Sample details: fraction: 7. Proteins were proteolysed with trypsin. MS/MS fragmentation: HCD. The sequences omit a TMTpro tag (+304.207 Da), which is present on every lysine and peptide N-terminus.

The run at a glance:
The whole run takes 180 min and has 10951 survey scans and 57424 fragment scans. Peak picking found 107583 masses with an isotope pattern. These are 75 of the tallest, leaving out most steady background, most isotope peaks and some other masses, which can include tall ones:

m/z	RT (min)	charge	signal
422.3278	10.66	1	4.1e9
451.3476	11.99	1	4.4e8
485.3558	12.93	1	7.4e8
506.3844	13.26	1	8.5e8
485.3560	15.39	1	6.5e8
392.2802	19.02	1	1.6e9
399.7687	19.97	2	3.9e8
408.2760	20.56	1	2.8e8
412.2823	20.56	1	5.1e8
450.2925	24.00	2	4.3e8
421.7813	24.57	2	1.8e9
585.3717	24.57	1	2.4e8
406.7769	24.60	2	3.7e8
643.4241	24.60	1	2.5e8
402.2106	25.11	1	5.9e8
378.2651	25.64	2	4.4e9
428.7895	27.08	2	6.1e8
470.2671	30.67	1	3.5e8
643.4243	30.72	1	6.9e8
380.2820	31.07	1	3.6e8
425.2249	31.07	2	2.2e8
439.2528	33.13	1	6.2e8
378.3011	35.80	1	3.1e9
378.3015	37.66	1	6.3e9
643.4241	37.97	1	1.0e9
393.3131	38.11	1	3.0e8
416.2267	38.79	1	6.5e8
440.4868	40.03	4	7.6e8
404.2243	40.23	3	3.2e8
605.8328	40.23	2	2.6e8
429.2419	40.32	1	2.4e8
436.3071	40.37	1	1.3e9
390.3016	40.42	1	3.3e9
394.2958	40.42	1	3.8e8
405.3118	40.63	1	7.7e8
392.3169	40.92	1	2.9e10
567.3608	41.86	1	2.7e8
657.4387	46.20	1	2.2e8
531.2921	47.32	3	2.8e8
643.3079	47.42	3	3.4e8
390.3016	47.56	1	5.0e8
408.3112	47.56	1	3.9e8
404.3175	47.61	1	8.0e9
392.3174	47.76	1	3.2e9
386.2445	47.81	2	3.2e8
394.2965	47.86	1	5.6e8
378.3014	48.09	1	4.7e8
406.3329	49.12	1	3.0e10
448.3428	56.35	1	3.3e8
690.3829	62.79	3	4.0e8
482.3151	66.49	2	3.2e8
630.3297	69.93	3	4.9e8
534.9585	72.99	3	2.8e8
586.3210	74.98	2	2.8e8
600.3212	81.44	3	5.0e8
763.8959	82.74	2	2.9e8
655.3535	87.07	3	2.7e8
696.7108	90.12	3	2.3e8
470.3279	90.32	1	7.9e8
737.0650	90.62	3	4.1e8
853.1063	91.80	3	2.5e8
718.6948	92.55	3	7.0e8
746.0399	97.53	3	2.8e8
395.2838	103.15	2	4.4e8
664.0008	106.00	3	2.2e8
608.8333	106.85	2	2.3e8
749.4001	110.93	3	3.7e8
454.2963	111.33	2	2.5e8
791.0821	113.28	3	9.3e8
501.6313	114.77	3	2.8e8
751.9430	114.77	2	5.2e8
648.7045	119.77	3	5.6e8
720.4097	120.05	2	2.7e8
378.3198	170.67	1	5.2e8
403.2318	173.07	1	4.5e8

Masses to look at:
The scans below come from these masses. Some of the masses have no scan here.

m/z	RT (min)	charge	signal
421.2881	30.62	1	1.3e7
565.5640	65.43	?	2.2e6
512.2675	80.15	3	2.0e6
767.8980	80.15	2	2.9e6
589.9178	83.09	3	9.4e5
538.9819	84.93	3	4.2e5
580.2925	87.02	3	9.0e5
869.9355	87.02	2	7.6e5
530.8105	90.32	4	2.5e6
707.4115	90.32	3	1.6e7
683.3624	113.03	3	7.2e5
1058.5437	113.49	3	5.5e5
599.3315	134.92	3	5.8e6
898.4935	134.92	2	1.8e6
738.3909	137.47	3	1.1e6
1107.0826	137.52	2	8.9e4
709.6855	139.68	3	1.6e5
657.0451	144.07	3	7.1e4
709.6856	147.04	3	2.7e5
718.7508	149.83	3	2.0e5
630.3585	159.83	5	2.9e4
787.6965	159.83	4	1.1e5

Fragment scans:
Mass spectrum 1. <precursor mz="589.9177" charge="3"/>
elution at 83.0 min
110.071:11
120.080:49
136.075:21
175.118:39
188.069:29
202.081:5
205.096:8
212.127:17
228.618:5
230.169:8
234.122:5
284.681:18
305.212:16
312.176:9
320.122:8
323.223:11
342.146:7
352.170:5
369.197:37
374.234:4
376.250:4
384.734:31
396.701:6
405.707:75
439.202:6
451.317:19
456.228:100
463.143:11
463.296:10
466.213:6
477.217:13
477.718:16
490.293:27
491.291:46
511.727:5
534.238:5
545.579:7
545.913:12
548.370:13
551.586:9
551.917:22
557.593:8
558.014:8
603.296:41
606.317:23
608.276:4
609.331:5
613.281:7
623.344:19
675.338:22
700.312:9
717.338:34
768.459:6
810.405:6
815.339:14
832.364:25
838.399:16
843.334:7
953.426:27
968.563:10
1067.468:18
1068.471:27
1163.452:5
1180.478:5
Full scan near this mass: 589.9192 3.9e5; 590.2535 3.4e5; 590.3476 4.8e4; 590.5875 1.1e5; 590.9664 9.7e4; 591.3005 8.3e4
Interpretation: WDS(+79.97)YDNFSGHR, almost certain
Ions assigned: y4 456.228, imm(F) 120.080, b1 491.291, y5 603.296, y1 175.118, y3 369.197, y6 717.338, b5-H3PO4 953.426, y7 832.364, b2 606.317, b3-H3PO4 675.338, imm(Y) 136.075, b6-H3PO4 1067.468, b4-H3PO4 838.399, tag ion 305.212, y7-NH3 815.339, imm(H) 110.071, a1 463.296, y2 312.176, y6-NH3 700.312, y4-NH3 439.202, y4 2+ 228.618, y3-NH3 352.170

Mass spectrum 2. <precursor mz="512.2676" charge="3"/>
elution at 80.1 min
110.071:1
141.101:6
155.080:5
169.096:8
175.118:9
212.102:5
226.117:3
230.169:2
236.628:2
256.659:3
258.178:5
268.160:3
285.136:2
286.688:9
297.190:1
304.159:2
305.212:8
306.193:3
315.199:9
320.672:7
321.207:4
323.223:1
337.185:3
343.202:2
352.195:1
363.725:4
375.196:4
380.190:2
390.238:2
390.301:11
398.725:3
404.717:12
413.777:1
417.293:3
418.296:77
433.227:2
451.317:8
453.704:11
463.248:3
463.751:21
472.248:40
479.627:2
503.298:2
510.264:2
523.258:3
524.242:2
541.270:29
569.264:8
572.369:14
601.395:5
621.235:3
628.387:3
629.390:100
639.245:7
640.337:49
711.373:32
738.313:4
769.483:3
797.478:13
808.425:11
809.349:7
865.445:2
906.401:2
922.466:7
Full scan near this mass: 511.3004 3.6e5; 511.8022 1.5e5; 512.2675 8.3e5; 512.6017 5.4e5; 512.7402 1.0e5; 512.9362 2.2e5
Interpretation: LPGGPAVS(+79.97)PAER, almost certain
Ions assigned: b4 629.390, b1 418.296, y6-H3PO4 640.337, y4 472.248, y7-H3PO4 711.373, y5-H3PO4 541.270, b3 572.369, b6 797.478, y8-H3PO4 2+ 404.717, a1 390.301, y8 2+ 453.704, y8-H3PO4 808.425, y1 175.118, internal PA 169.096, tag ion 305.212, y6-H3PO4 2+ 320.672, y7 809.349, y5 639.245, y10-H3PO4 922.466, internal PA-CO 141.101, internal PG 155.080, a4 601.395, internal PGG 212.102, y6 738.313, y3 375.196, y5-H2O 621.235, a6 769.483, internal GPA 226.117, y4 2+ 236.628, y9-H3PO4 2+ 433.227, y2 304.159, y9-H3PO4 865.445, y11-H3PO4 2+ 510.264, internal PGGPA 380.190, y8 906.401

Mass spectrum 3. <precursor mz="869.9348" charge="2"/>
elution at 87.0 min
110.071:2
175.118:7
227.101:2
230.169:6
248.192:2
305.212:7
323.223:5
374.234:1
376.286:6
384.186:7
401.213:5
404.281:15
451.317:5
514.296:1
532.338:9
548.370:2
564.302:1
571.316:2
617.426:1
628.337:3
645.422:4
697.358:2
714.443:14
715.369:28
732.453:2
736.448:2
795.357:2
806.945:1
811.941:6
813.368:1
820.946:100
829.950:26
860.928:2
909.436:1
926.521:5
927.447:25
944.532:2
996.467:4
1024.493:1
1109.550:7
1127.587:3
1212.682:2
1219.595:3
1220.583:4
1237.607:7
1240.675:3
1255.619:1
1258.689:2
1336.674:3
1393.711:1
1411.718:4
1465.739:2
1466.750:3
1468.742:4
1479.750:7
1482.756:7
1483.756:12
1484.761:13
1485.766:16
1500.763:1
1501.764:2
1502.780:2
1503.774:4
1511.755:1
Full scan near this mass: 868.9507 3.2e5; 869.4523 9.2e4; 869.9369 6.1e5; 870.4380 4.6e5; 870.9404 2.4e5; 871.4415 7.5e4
Interpretation: VQIS(+79.97)PDSGGLPER, almost certain
Ions assigned: parent-H3PO4 2+ 820.946, y7 715.369, y9 927.447, b1 404.281, b4-H3PO4 714.443, b2 532.338, y12-H3PO4 1237.607, tag ion 305.212, y1 175.118, y3-NH3 384.186, y11-H3PO4 1109.550, a1 376.286, y3 401.213, b6-H3PO4 926.521, b3 645.422, y10-H3PO4 996.467, b10-H3PO4 1240.675, y6 628.337, b9-H3PO4 1127.587, parent-H2O 2+ 860.928, y5 571.316, internal PE 227.101, y7-H2O 697.358, b6 1024.493, y4 514.296, y9-H2O 909.436, a3 617.426, y8-NH3 813.368

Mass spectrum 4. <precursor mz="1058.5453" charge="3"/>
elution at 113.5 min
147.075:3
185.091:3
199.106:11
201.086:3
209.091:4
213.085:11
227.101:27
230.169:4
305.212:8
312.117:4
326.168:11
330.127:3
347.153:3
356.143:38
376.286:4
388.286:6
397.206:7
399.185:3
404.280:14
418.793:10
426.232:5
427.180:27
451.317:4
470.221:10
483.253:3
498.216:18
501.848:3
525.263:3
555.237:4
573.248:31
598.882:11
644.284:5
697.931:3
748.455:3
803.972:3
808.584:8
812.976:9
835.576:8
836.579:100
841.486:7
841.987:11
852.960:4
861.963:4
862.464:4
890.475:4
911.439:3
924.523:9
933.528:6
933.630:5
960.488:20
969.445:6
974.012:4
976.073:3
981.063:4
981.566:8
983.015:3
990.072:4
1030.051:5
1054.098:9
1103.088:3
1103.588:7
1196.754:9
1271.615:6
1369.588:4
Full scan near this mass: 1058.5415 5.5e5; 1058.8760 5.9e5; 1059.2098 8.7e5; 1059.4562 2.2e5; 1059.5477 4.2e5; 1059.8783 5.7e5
Interpretation: VKPPPS(+79.97)PTTEGPSLQPDLAPEEAAG, almost certain
Ions assigned: b2 836.579, internal PEE 356.143, y6 573.248, internal PE 227.101, internal APEE 427.180, internal PEEAA 498.216, b1 404.280, b11-H3PO4 2+ iso1 841.987, b6-H3PO4 2+ 598.882, internal PDL 326.168, internal PD 213.085, internal PT 199.106, b2 2+ 418.793, b15-H3PO4 2+ 1054.098, b10-H3PO4 2+ 812.976, b6-H3PO4 1196.754, a2 808.584, tag ion 305.212, internal PDLA 397.206, b11-H3PO4 2+ 841.486, b15 2+ iso1 1103.588, b13-H3PO4 2+ 933.528, y10 969.445, b14-H2O 2+ 1030.051, internal PSLQ 426.232, b3 933.630, y7 644.284, b10 2+ iso1 862.464, y6-H2O 555.237, b11 2+ 890.475, b10-H2O 2+ 852.960, internal PE-H2O 209.091, b14-H3PO4 2+ 990.072, a1 376.286, b10 2+ 861.963, internal EEA-H2O 312.117, internal EEA 330.127, y4 347.153, b15 2+ 1103.088, internal PS 185.091, internal EA 201.086, b8-H3PO4 2+ 697.931, b9-H3PO4 2+ 748.455, y2 147.075

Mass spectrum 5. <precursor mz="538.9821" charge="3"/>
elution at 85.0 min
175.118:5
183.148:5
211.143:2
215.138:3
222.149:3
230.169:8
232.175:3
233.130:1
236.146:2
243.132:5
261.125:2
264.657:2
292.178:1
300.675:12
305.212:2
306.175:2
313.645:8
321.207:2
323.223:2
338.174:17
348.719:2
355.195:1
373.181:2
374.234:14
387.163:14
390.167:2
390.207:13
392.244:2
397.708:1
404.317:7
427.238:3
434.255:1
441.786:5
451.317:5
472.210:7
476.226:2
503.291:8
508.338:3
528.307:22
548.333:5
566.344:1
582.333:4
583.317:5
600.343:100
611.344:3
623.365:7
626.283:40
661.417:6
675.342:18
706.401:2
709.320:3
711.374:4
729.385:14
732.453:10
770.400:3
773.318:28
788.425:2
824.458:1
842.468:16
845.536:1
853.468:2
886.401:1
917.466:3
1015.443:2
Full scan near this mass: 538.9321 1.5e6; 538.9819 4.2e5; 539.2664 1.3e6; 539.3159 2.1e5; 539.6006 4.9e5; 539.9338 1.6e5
Interpretation: ATALAIM(+15.99)GDK, highly likely
Ions assigned: b5 732.453, y3 623.365, b4 661.417, y1 451.317, b3 548.333, y9-H2O 2+ 611.344, y4 770.400, tag ion 305.212, y4-CH4SO 706.401, b6 845.536, y2 566.344

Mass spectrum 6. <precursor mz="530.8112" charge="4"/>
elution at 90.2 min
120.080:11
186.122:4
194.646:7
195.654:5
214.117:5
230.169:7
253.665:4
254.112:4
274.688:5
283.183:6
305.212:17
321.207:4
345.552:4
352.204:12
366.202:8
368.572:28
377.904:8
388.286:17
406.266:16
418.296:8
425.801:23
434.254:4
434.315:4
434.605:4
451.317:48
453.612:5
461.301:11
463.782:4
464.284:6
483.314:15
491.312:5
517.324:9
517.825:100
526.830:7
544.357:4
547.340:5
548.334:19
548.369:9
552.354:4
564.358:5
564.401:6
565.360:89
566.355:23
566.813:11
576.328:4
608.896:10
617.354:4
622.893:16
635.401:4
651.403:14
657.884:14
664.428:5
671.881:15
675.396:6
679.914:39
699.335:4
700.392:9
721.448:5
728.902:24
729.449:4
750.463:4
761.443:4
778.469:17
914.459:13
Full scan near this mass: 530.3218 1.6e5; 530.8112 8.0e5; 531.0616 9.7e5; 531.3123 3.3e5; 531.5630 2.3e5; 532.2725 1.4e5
Interpretation: IKDS(+79.97)PLGGVNK, almost certain
Ions assigned: b4-H3PO4 2+ 517.825, y2 565.360, y1 451.317, b8-H3PO4 2+ 679.914, b8 2+ 728.902, b2 2+ 425.801, b5-H3PO4 2+ 566.355, y2-NH3 548.334, tag ion 305.212, y5 778.469, b6-H3PO4 2+ 622.893, b3 2+ 483.314, b6 2+ 671.881, b7-H3PO4 2+ 651.403, b4 2+ 566.813, b7 2+ 700.392, b1 418.296, y2 2+ 283.183, y4 721.448, internal VN 214.117, y3 664.428, y5-NH3 761.443, b9-H3PO4 2+ 729.449, internal VN-CO 186.122

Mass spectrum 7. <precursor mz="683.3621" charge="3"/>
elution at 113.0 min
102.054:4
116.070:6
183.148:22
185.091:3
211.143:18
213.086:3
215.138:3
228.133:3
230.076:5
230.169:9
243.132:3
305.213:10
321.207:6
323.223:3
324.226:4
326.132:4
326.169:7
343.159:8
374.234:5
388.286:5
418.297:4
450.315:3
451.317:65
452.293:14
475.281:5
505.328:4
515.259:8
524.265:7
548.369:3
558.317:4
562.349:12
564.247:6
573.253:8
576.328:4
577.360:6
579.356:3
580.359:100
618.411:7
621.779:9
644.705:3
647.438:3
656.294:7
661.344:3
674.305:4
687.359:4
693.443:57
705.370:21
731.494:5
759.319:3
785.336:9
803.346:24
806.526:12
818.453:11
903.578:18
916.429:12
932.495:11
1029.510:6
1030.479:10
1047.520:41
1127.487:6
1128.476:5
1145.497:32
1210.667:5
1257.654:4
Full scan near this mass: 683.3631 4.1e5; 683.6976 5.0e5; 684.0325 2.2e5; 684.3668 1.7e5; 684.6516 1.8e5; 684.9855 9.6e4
Interpretation: S(+79.97)TTELNDPLIEK, highly likely
Ions assigned: y2 580.359, y1 451.317, y3 693.443, b7-H3PO4 1047.520, b7 1145.497, b4 803.346, internal PL-CO 183.148, b4-H3PO4 705.370, y5 903.578, internal PL 211.143, y5 2+ 452.293, y2-H2O 562.349, b5 916.429, y4 806.526, b6-H3PO4 932.495, b5-H3PO4 818.453, b6 1030.479, tag ion 305.213, b4-H2O 785.336, b2 573.253, internal LND 343.159, b3-H2O 656.294, internal DPL 326.169, b7-H2O 1127.487, internal ND 230.076, b2-H3PO4 475.281, b7-NH3 1128.476, b3-H3PO4 576.328, imm(E) 102.054, y7-NH3 2+ 558.317, b3 674.305, b9-H3PO4 1257.654, internal PLI 324.226, internal LN 228.133, internal DP 213.086, internal EL-CO 215.138, internal DP-CO 185.091, internal EL 243.132

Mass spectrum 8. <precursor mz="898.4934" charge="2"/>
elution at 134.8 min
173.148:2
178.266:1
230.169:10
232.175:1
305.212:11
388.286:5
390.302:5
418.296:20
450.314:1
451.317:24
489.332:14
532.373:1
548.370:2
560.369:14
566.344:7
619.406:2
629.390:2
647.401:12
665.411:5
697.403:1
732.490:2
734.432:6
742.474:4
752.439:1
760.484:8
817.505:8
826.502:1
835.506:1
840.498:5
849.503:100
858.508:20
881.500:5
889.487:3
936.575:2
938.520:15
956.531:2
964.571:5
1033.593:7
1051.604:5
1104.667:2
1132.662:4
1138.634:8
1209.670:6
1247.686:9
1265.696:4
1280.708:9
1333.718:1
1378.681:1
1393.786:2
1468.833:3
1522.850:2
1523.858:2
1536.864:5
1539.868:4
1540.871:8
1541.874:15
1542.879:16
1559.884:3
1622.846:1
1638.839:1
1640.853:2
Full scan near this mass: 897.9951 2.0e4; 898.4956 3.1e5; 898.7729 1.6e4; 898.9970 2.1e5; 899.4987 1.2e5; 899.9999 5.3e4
Interpretation: LAASLGFS(+79.97)VDK, almost certain
Ions assigned: parent-H3PO4 2+ 849.503, y1 451.317, b1 418.296, y6-H3PO4 938.520, b3 560.369, b2 489.332, b4 647.401, tag ion 305.212, b10-H3PO4 1247.686, y10-H3PO4 1280.708, y8-H3PO4 1138.634, b5 760.484, b6 817.505, b8-H3PO4 1033.593, y2 566.344, y9-H3PO4 1209.670, y4-H3PO4 734.432, b7 964.571, y7-H3PO4 1051.604, a1 390.302, y3 665.411, y5-H3PO4 881.500, b5-H2O 742.474, b9-H3PO4 1132.662, parent-H2O 2+ 889.487, b4-H2O 629.390, a7 936.575, a4 619.406, a5 732.490, y10 1378.681, a3 532.373

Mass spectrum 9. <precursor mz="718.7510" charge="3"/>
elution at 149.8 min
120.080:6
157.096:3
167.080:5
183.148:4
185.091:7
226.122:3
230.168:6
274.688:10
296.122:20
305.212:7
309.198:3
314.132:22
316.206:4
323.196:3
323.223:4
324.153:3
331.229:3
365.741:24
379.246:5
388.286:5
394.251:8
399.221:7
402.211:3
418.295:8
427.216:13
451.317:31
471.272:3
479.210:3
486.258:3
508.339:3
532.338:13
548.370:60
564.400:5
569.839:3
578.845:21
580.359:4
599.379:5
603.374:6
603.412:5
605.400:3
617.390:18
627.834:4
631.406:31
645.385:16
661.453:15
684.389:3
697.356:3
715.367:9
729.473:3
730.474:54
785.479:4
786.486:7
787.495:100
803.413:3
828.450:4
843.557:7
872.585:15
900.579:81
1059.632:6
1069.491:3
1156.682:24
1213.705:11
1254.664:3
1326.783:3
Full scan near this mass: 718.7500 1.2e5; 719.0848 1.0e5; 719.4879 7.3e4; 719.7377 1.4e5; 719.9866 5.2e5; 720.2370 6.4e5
Interpretation: LNVVGIPSEIIS(+79.97)PK, almost certain
Ions assigned: b5 787.495, b6 900.579, y2 548.370, b4 730.474, y1 451.317, b3 631.406, y4-H3PO4 2+ 365.741, y8-H3PO4 1156.682, internal PSE 314.132, y8-H3PO4 2+ 578.845, internal PSE-H2O 296.122, y3-H3PO4 617.390, a6 872.585, b2 532.338, internal IPSE 427.216, b9 1213.705, y2 2+ 274.688, y3 715.367, b1 418.295, internal PS 185.091, tag ion 305.212, y5-H3PO4 843.557, y7-H3PO4 1059.632, internal PS-H2O 167.080, a3 603.412, y8 2+ 627.834, y4 828.450, internal VG 157.096, y3-H3PO4 2+ 309.198, y3-H2O 697.356, y8 1254.664, y5 2+ 471.272, b10 1326.783

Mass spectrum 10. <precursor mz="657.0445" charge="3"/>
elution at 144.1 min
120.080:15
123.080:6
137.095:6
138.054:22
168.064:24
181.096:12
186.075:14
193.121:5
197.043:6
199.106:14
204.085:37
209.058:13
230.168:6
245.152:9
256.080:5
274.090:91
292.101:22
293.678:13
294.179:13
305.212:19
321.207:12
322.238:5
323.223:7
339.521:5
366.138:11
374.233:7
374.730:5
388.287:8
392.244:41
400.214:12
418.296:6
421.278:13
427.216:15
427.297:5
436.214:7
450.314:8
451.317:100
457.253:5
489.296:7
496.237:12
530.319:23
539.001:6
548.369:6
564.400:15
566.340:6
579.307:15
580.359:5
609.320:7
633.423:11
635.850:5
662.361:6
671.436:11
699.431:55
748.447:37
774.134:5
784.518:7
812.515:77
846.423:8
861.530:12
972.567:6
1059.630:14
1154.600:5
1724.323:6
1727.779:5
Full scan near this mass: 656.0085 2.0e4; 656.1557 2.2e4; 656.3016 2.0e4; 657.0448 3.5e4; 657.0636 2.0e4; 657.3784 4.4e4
Interpretation: SPPILPTLDS(+79.97)LK, almost certain
Ions assigned: y1 451.317, b5 812.515, b4 699.431, b1 392.244, y4-H3PO4 748.447, y7-H3PO4 2+ 530.319, tag ion 305.212, internal PTLD 427.216, y7 2+ 579.307, y2 564.400, y7-H3PO4 1059.630, internal PT 199.106, internal PPIL 421.278, internal PT-H2O 181.096, y5-H3PO4 861.530, a4 671.436, y3-H3PO4 633.423, y4 846.423, a5 784.518, b2 489.296, y4-H3PO4 2+ 374.730, y8 2+ 635.850

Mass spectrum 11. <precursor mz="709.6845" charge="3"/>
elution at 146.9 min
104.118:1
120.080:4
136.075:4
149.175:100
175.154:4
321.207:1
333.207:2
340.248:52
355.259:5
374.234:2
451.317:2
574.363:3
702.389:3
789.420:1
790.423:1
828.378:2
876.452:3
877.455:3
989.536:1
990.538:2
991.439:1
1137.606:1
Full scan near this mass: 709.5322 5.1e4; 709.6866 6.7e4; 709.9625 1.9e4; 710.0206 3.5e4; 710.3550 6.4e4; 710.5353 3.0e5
Interpretation: S(+79.97)PSTAYFLSSPFSPVR, more likely than not or SPS(+79.97)TAYFLSSPFSPVR, less likely
The peaks do not settle the modification site.
Ions assigned for the leading candidate: imm(F) 120.080, imm(Y) 136.075, y6 702.389, y8 876.452, b5 828.378, y9 iso1 990.538, b6 991.439, y9 989.536, y7 789.420

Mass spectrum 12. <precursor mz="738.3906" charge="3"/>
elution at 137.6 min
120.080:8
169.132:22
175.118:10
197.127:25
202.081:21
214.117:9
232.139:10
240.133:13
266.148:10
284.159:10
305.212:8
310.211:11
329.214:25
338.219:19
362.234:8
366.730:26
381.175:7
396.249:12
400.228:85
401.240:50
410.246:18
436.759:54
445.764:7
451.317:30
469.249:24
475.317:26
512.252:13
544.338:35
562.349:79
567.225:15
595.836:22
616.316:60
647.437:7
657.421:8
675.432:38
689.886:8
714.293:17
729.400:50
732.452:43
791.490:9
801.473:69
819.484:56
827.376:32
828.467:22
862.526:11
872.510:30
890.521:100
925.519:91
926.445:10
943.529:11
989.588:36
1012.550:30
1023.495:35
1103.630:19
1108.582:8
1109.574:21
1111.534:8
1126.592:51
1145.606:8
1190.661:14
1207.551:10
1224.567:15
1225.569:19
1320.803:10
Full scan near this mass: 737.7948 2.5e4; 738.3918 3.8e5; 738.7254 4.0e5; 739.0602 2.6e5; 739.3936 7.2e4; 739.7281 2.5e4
Interpretation: GLSLGSAVNSPVLFS(+79.97)PAGR, almost certain
Ions assigned: b7 890.521, y9-H3PO4 925.519, y4 400.228, b3 562.349, b6-H2O 801.473, y6-H3PO4 616.316, b6 819.484, y11-H3PO4 1126.592, y7-H3PO4 729.400, b5 732.452, b4 675.432, b8 989.588, y9 1023.495, b3-H2O 544.338, y7 827.376, b7-H2O 872.510, y10-H3PO4 1012.550, b2 475.317, internal PV 197.127, y5-H3PO4 469.249, y8-H3PO4 828.467, internal PV-CO 169.132, internal NS 202.081, y11 iso1 1225.569, b9 1103.630, y6 714.293, y5 567.225, y11 1224.567, b10 1190.661, y9 2+ 512.252, internal PVL 310.211, a7 862.526, y11-NH3 1207.551, y1 175.118, internal SPV 284.159, y2 232.139, y8 926.445, internal SPV-H2O 266.148, a6 791.490, internal VN 214.117, b1 362.234, b4-H2O 657.421, tag ion 305.212, imm(F) 120.080, a4 647.437

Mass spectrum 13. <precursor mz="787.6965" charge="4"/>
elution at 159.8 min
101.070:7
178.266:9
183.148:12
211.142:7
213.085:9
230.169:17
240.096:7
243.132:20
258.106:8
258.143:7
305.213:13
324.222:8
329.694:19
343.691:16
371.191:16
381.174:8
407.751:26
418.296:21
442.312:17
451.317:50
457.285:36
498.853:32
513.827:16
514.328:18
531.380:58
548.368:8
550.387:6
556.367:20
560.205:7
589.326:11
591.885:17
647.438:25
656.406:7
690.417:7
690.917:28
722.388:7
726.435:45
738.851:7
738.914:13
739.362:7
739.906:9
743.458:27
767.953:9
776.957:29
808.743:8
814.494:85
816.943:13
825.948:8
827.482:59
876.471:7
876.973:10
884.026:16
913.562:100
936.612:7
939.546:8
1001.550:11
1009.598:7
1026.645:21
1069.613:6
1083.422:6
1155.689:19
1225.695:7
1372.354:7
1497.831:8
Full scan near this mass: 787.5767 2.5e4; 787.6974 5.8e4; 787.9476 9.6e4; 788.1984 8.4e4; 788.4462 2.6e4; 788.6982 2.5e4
Interpretation: LLPDAVLEQLTTAS(+79.97)EADIKK, almost certain
Ions assigned: b6 913.562, b5 814.494, y10-H3PO4 2+ 827.482, b2 531.380, y1 451.317, y8-H3PO4 2+ 726.435, y3 2+ 498.853, y9-H3PO4 2+ 776.957, y7-H3PO4 2+ 690.917, b4 743.458, b7 1026.645, b1 418.296, y4 2+ 556.367, internal LE 243.132, b8 1155.689, y5 2+ 591.885, y2 2+ 442.312, y11-H3PO4 2+ 884.026, internal LEQ 371.191, tag ion 305.213, y9-H2O 2+ 816.943, internal LP-CO 183.148, y10 2+ iso1 876.973, y7 2+ 739.906, internal PD 213.085, internal EQ 258.106, y9 2+ 825.948, imm(Q) 101.070, internal EQ-H2O 240.096, y6 2+ 656.406, y10 2+ 876.471, internal LP 211.142

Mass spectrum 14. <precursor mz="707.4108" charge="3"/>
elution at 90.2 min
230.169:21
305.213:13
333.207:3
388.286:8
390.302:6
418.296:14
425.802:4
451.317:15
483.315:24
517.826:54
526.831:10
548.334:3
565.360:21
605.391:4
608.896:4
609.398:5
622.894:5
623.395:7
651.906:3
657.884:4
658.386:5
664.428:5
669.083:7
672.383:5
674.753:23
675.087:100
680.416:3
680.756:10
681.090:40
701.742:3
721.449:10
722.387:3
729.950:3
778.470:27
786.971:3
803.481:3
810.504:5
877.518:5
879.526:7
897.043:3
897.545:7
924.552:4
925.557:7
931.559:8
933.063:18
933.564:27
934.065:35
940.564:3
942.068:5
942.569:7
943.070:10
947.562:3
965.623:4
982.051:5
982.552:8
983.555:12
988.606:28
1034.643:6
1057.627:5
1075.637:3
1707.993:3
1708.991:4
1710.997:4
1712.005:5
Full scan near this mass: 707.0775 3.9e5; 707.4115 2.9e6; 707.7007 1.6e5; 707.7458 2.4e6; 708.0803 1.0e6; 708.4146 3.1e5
The same neutral mass as scan 6, at another charge and at about the same time. The peaks in common include scan 6's b1, b2 2+, b3 2+, y1, y2, y3, y4 and y5.
Interpretation: IKDS(+79.97)PLGGVNK, almost certain
Ions assigned: b4-H3PO4 2+ 517.826, y7 988.606, y5 778.470, b3 2+ 483.315, parent-H3PO4 3+ 674.753, y2 565.360, y1 451.317, b1 418.296, tag ion 305.213, y4 721.449, b6-H3PO4 2+ iso1 623.395, a1 390.302, b4-H3PO4 1034.643, y8-H3PO4 1057.627, b6-H3PO4 2+ 622.894, y3 664.428, b3 965.623, b2 2+ 425.802, parent-NH3 3+ 701.742, y2-NH3 548.334

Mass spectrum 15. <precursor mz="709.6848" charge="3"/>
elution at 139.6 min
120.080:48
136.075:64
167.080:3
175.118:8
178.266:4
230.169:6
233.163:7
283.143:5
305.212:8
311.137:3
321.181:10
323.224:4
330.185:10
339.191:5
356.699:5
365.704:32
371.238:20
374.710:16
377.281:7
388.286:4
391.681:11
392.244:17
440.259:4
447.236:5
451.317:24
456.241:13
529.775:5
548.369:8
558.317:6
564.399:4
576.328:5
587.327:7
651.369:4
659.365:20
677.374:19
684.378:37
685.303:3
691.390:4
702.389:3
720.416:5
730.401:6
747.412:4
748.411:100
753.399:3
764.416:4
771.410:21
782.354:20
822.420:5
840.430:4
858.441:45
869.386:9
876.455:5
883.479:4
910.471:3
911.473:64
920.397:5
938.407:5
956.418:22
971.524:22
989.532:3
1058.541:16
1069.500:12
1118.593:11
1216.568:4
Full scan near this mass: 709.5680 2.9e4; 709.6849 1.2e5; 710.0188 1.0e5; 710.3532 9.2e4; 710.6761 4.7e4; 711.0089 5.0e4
Interpretation: SPSTAYFLSSPFS(+79.97)PVR, almost certain
Ions assigned: b5 748.411, imm(Y) 136.075, b6 911.473, imm(F) 120.080, y8-H3PO4 858.441, y6-H3PO4 684.378, y9-H3PO4 971.524, y8 956.418, y7-H3PO4 771.410, y6 782.354, b4-H2O 659.365, y3 371.238, b4 677.374, b1 392.244, b7 1058.541, y9 1069.500, y6 2+ 391.681, y10-H3PO4 1118.593, y7 869.386, y1 175.118, tag ion 305.212, y5-H3PO4 587.327, b5-H2O 730.401, b3-H2O 558.317, internal YF-CO 283.143, b3 576.328, y8-H2O 938.407, a5 720.416, a6 883.479, y4-H3PO4 440.259, y10 1216.568, y5 685.303, internal YF 311.137

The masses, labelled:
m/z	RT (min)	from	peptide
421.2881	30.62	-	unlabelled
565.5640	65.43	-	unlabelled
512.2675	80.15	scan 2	LPGGPAVS(+79.97)PAER
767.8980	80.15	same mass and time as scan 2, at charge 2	LPGGPAVS(+79.97)PAER
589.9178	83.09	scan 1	WDS(+79.97)YDNFSGHR
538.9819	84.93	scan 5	ATALAIM(+15.99)GDK
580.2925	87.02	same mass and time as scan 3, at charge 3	VQIS(+79.97)PDSGGLPER
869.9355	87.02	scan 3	VQIS(+79.97)PDSGGLPER
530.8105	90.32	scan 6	IKDS(+79.97)PLGGVNK
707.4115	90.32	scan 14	IKDS(+79.97)PLGGVNK
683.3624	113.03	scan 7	S(+79.97)TTELNDPLIEK
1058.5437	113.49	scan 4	VKPPPS(+79.97)PTTEGPSLQPDLAPEEAAG
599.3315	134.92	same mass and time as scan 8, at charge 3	LAASLGFS(+79.97)VDK
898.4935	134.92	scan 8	LAASLGFS(+79.97)VDK
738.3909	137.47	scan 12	GLSLGSAVNSPVLFS(+79.97)PAGR
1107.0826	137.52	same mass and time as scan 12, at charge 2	GLSLGSAVNSPVLFS(+79.97)PAGR
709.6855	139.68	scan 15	SPSTAYFLSSPFS(+79.97)PVR
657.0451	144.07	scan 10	SPPILPTLDS(+79.97)LK
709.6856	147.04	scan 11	S(+79.97)PSTAYFLSSPFSPVR (site uncertain)
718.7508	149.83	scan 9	LNVVGIPSEIIS(+79.97)PK
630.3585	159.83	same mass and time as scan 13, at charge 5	LLPDAVLEQLTTAS(+79.97)EADIKK
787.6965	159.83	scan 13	LLPDAVLEQLTTAS(+79.97)EADIKK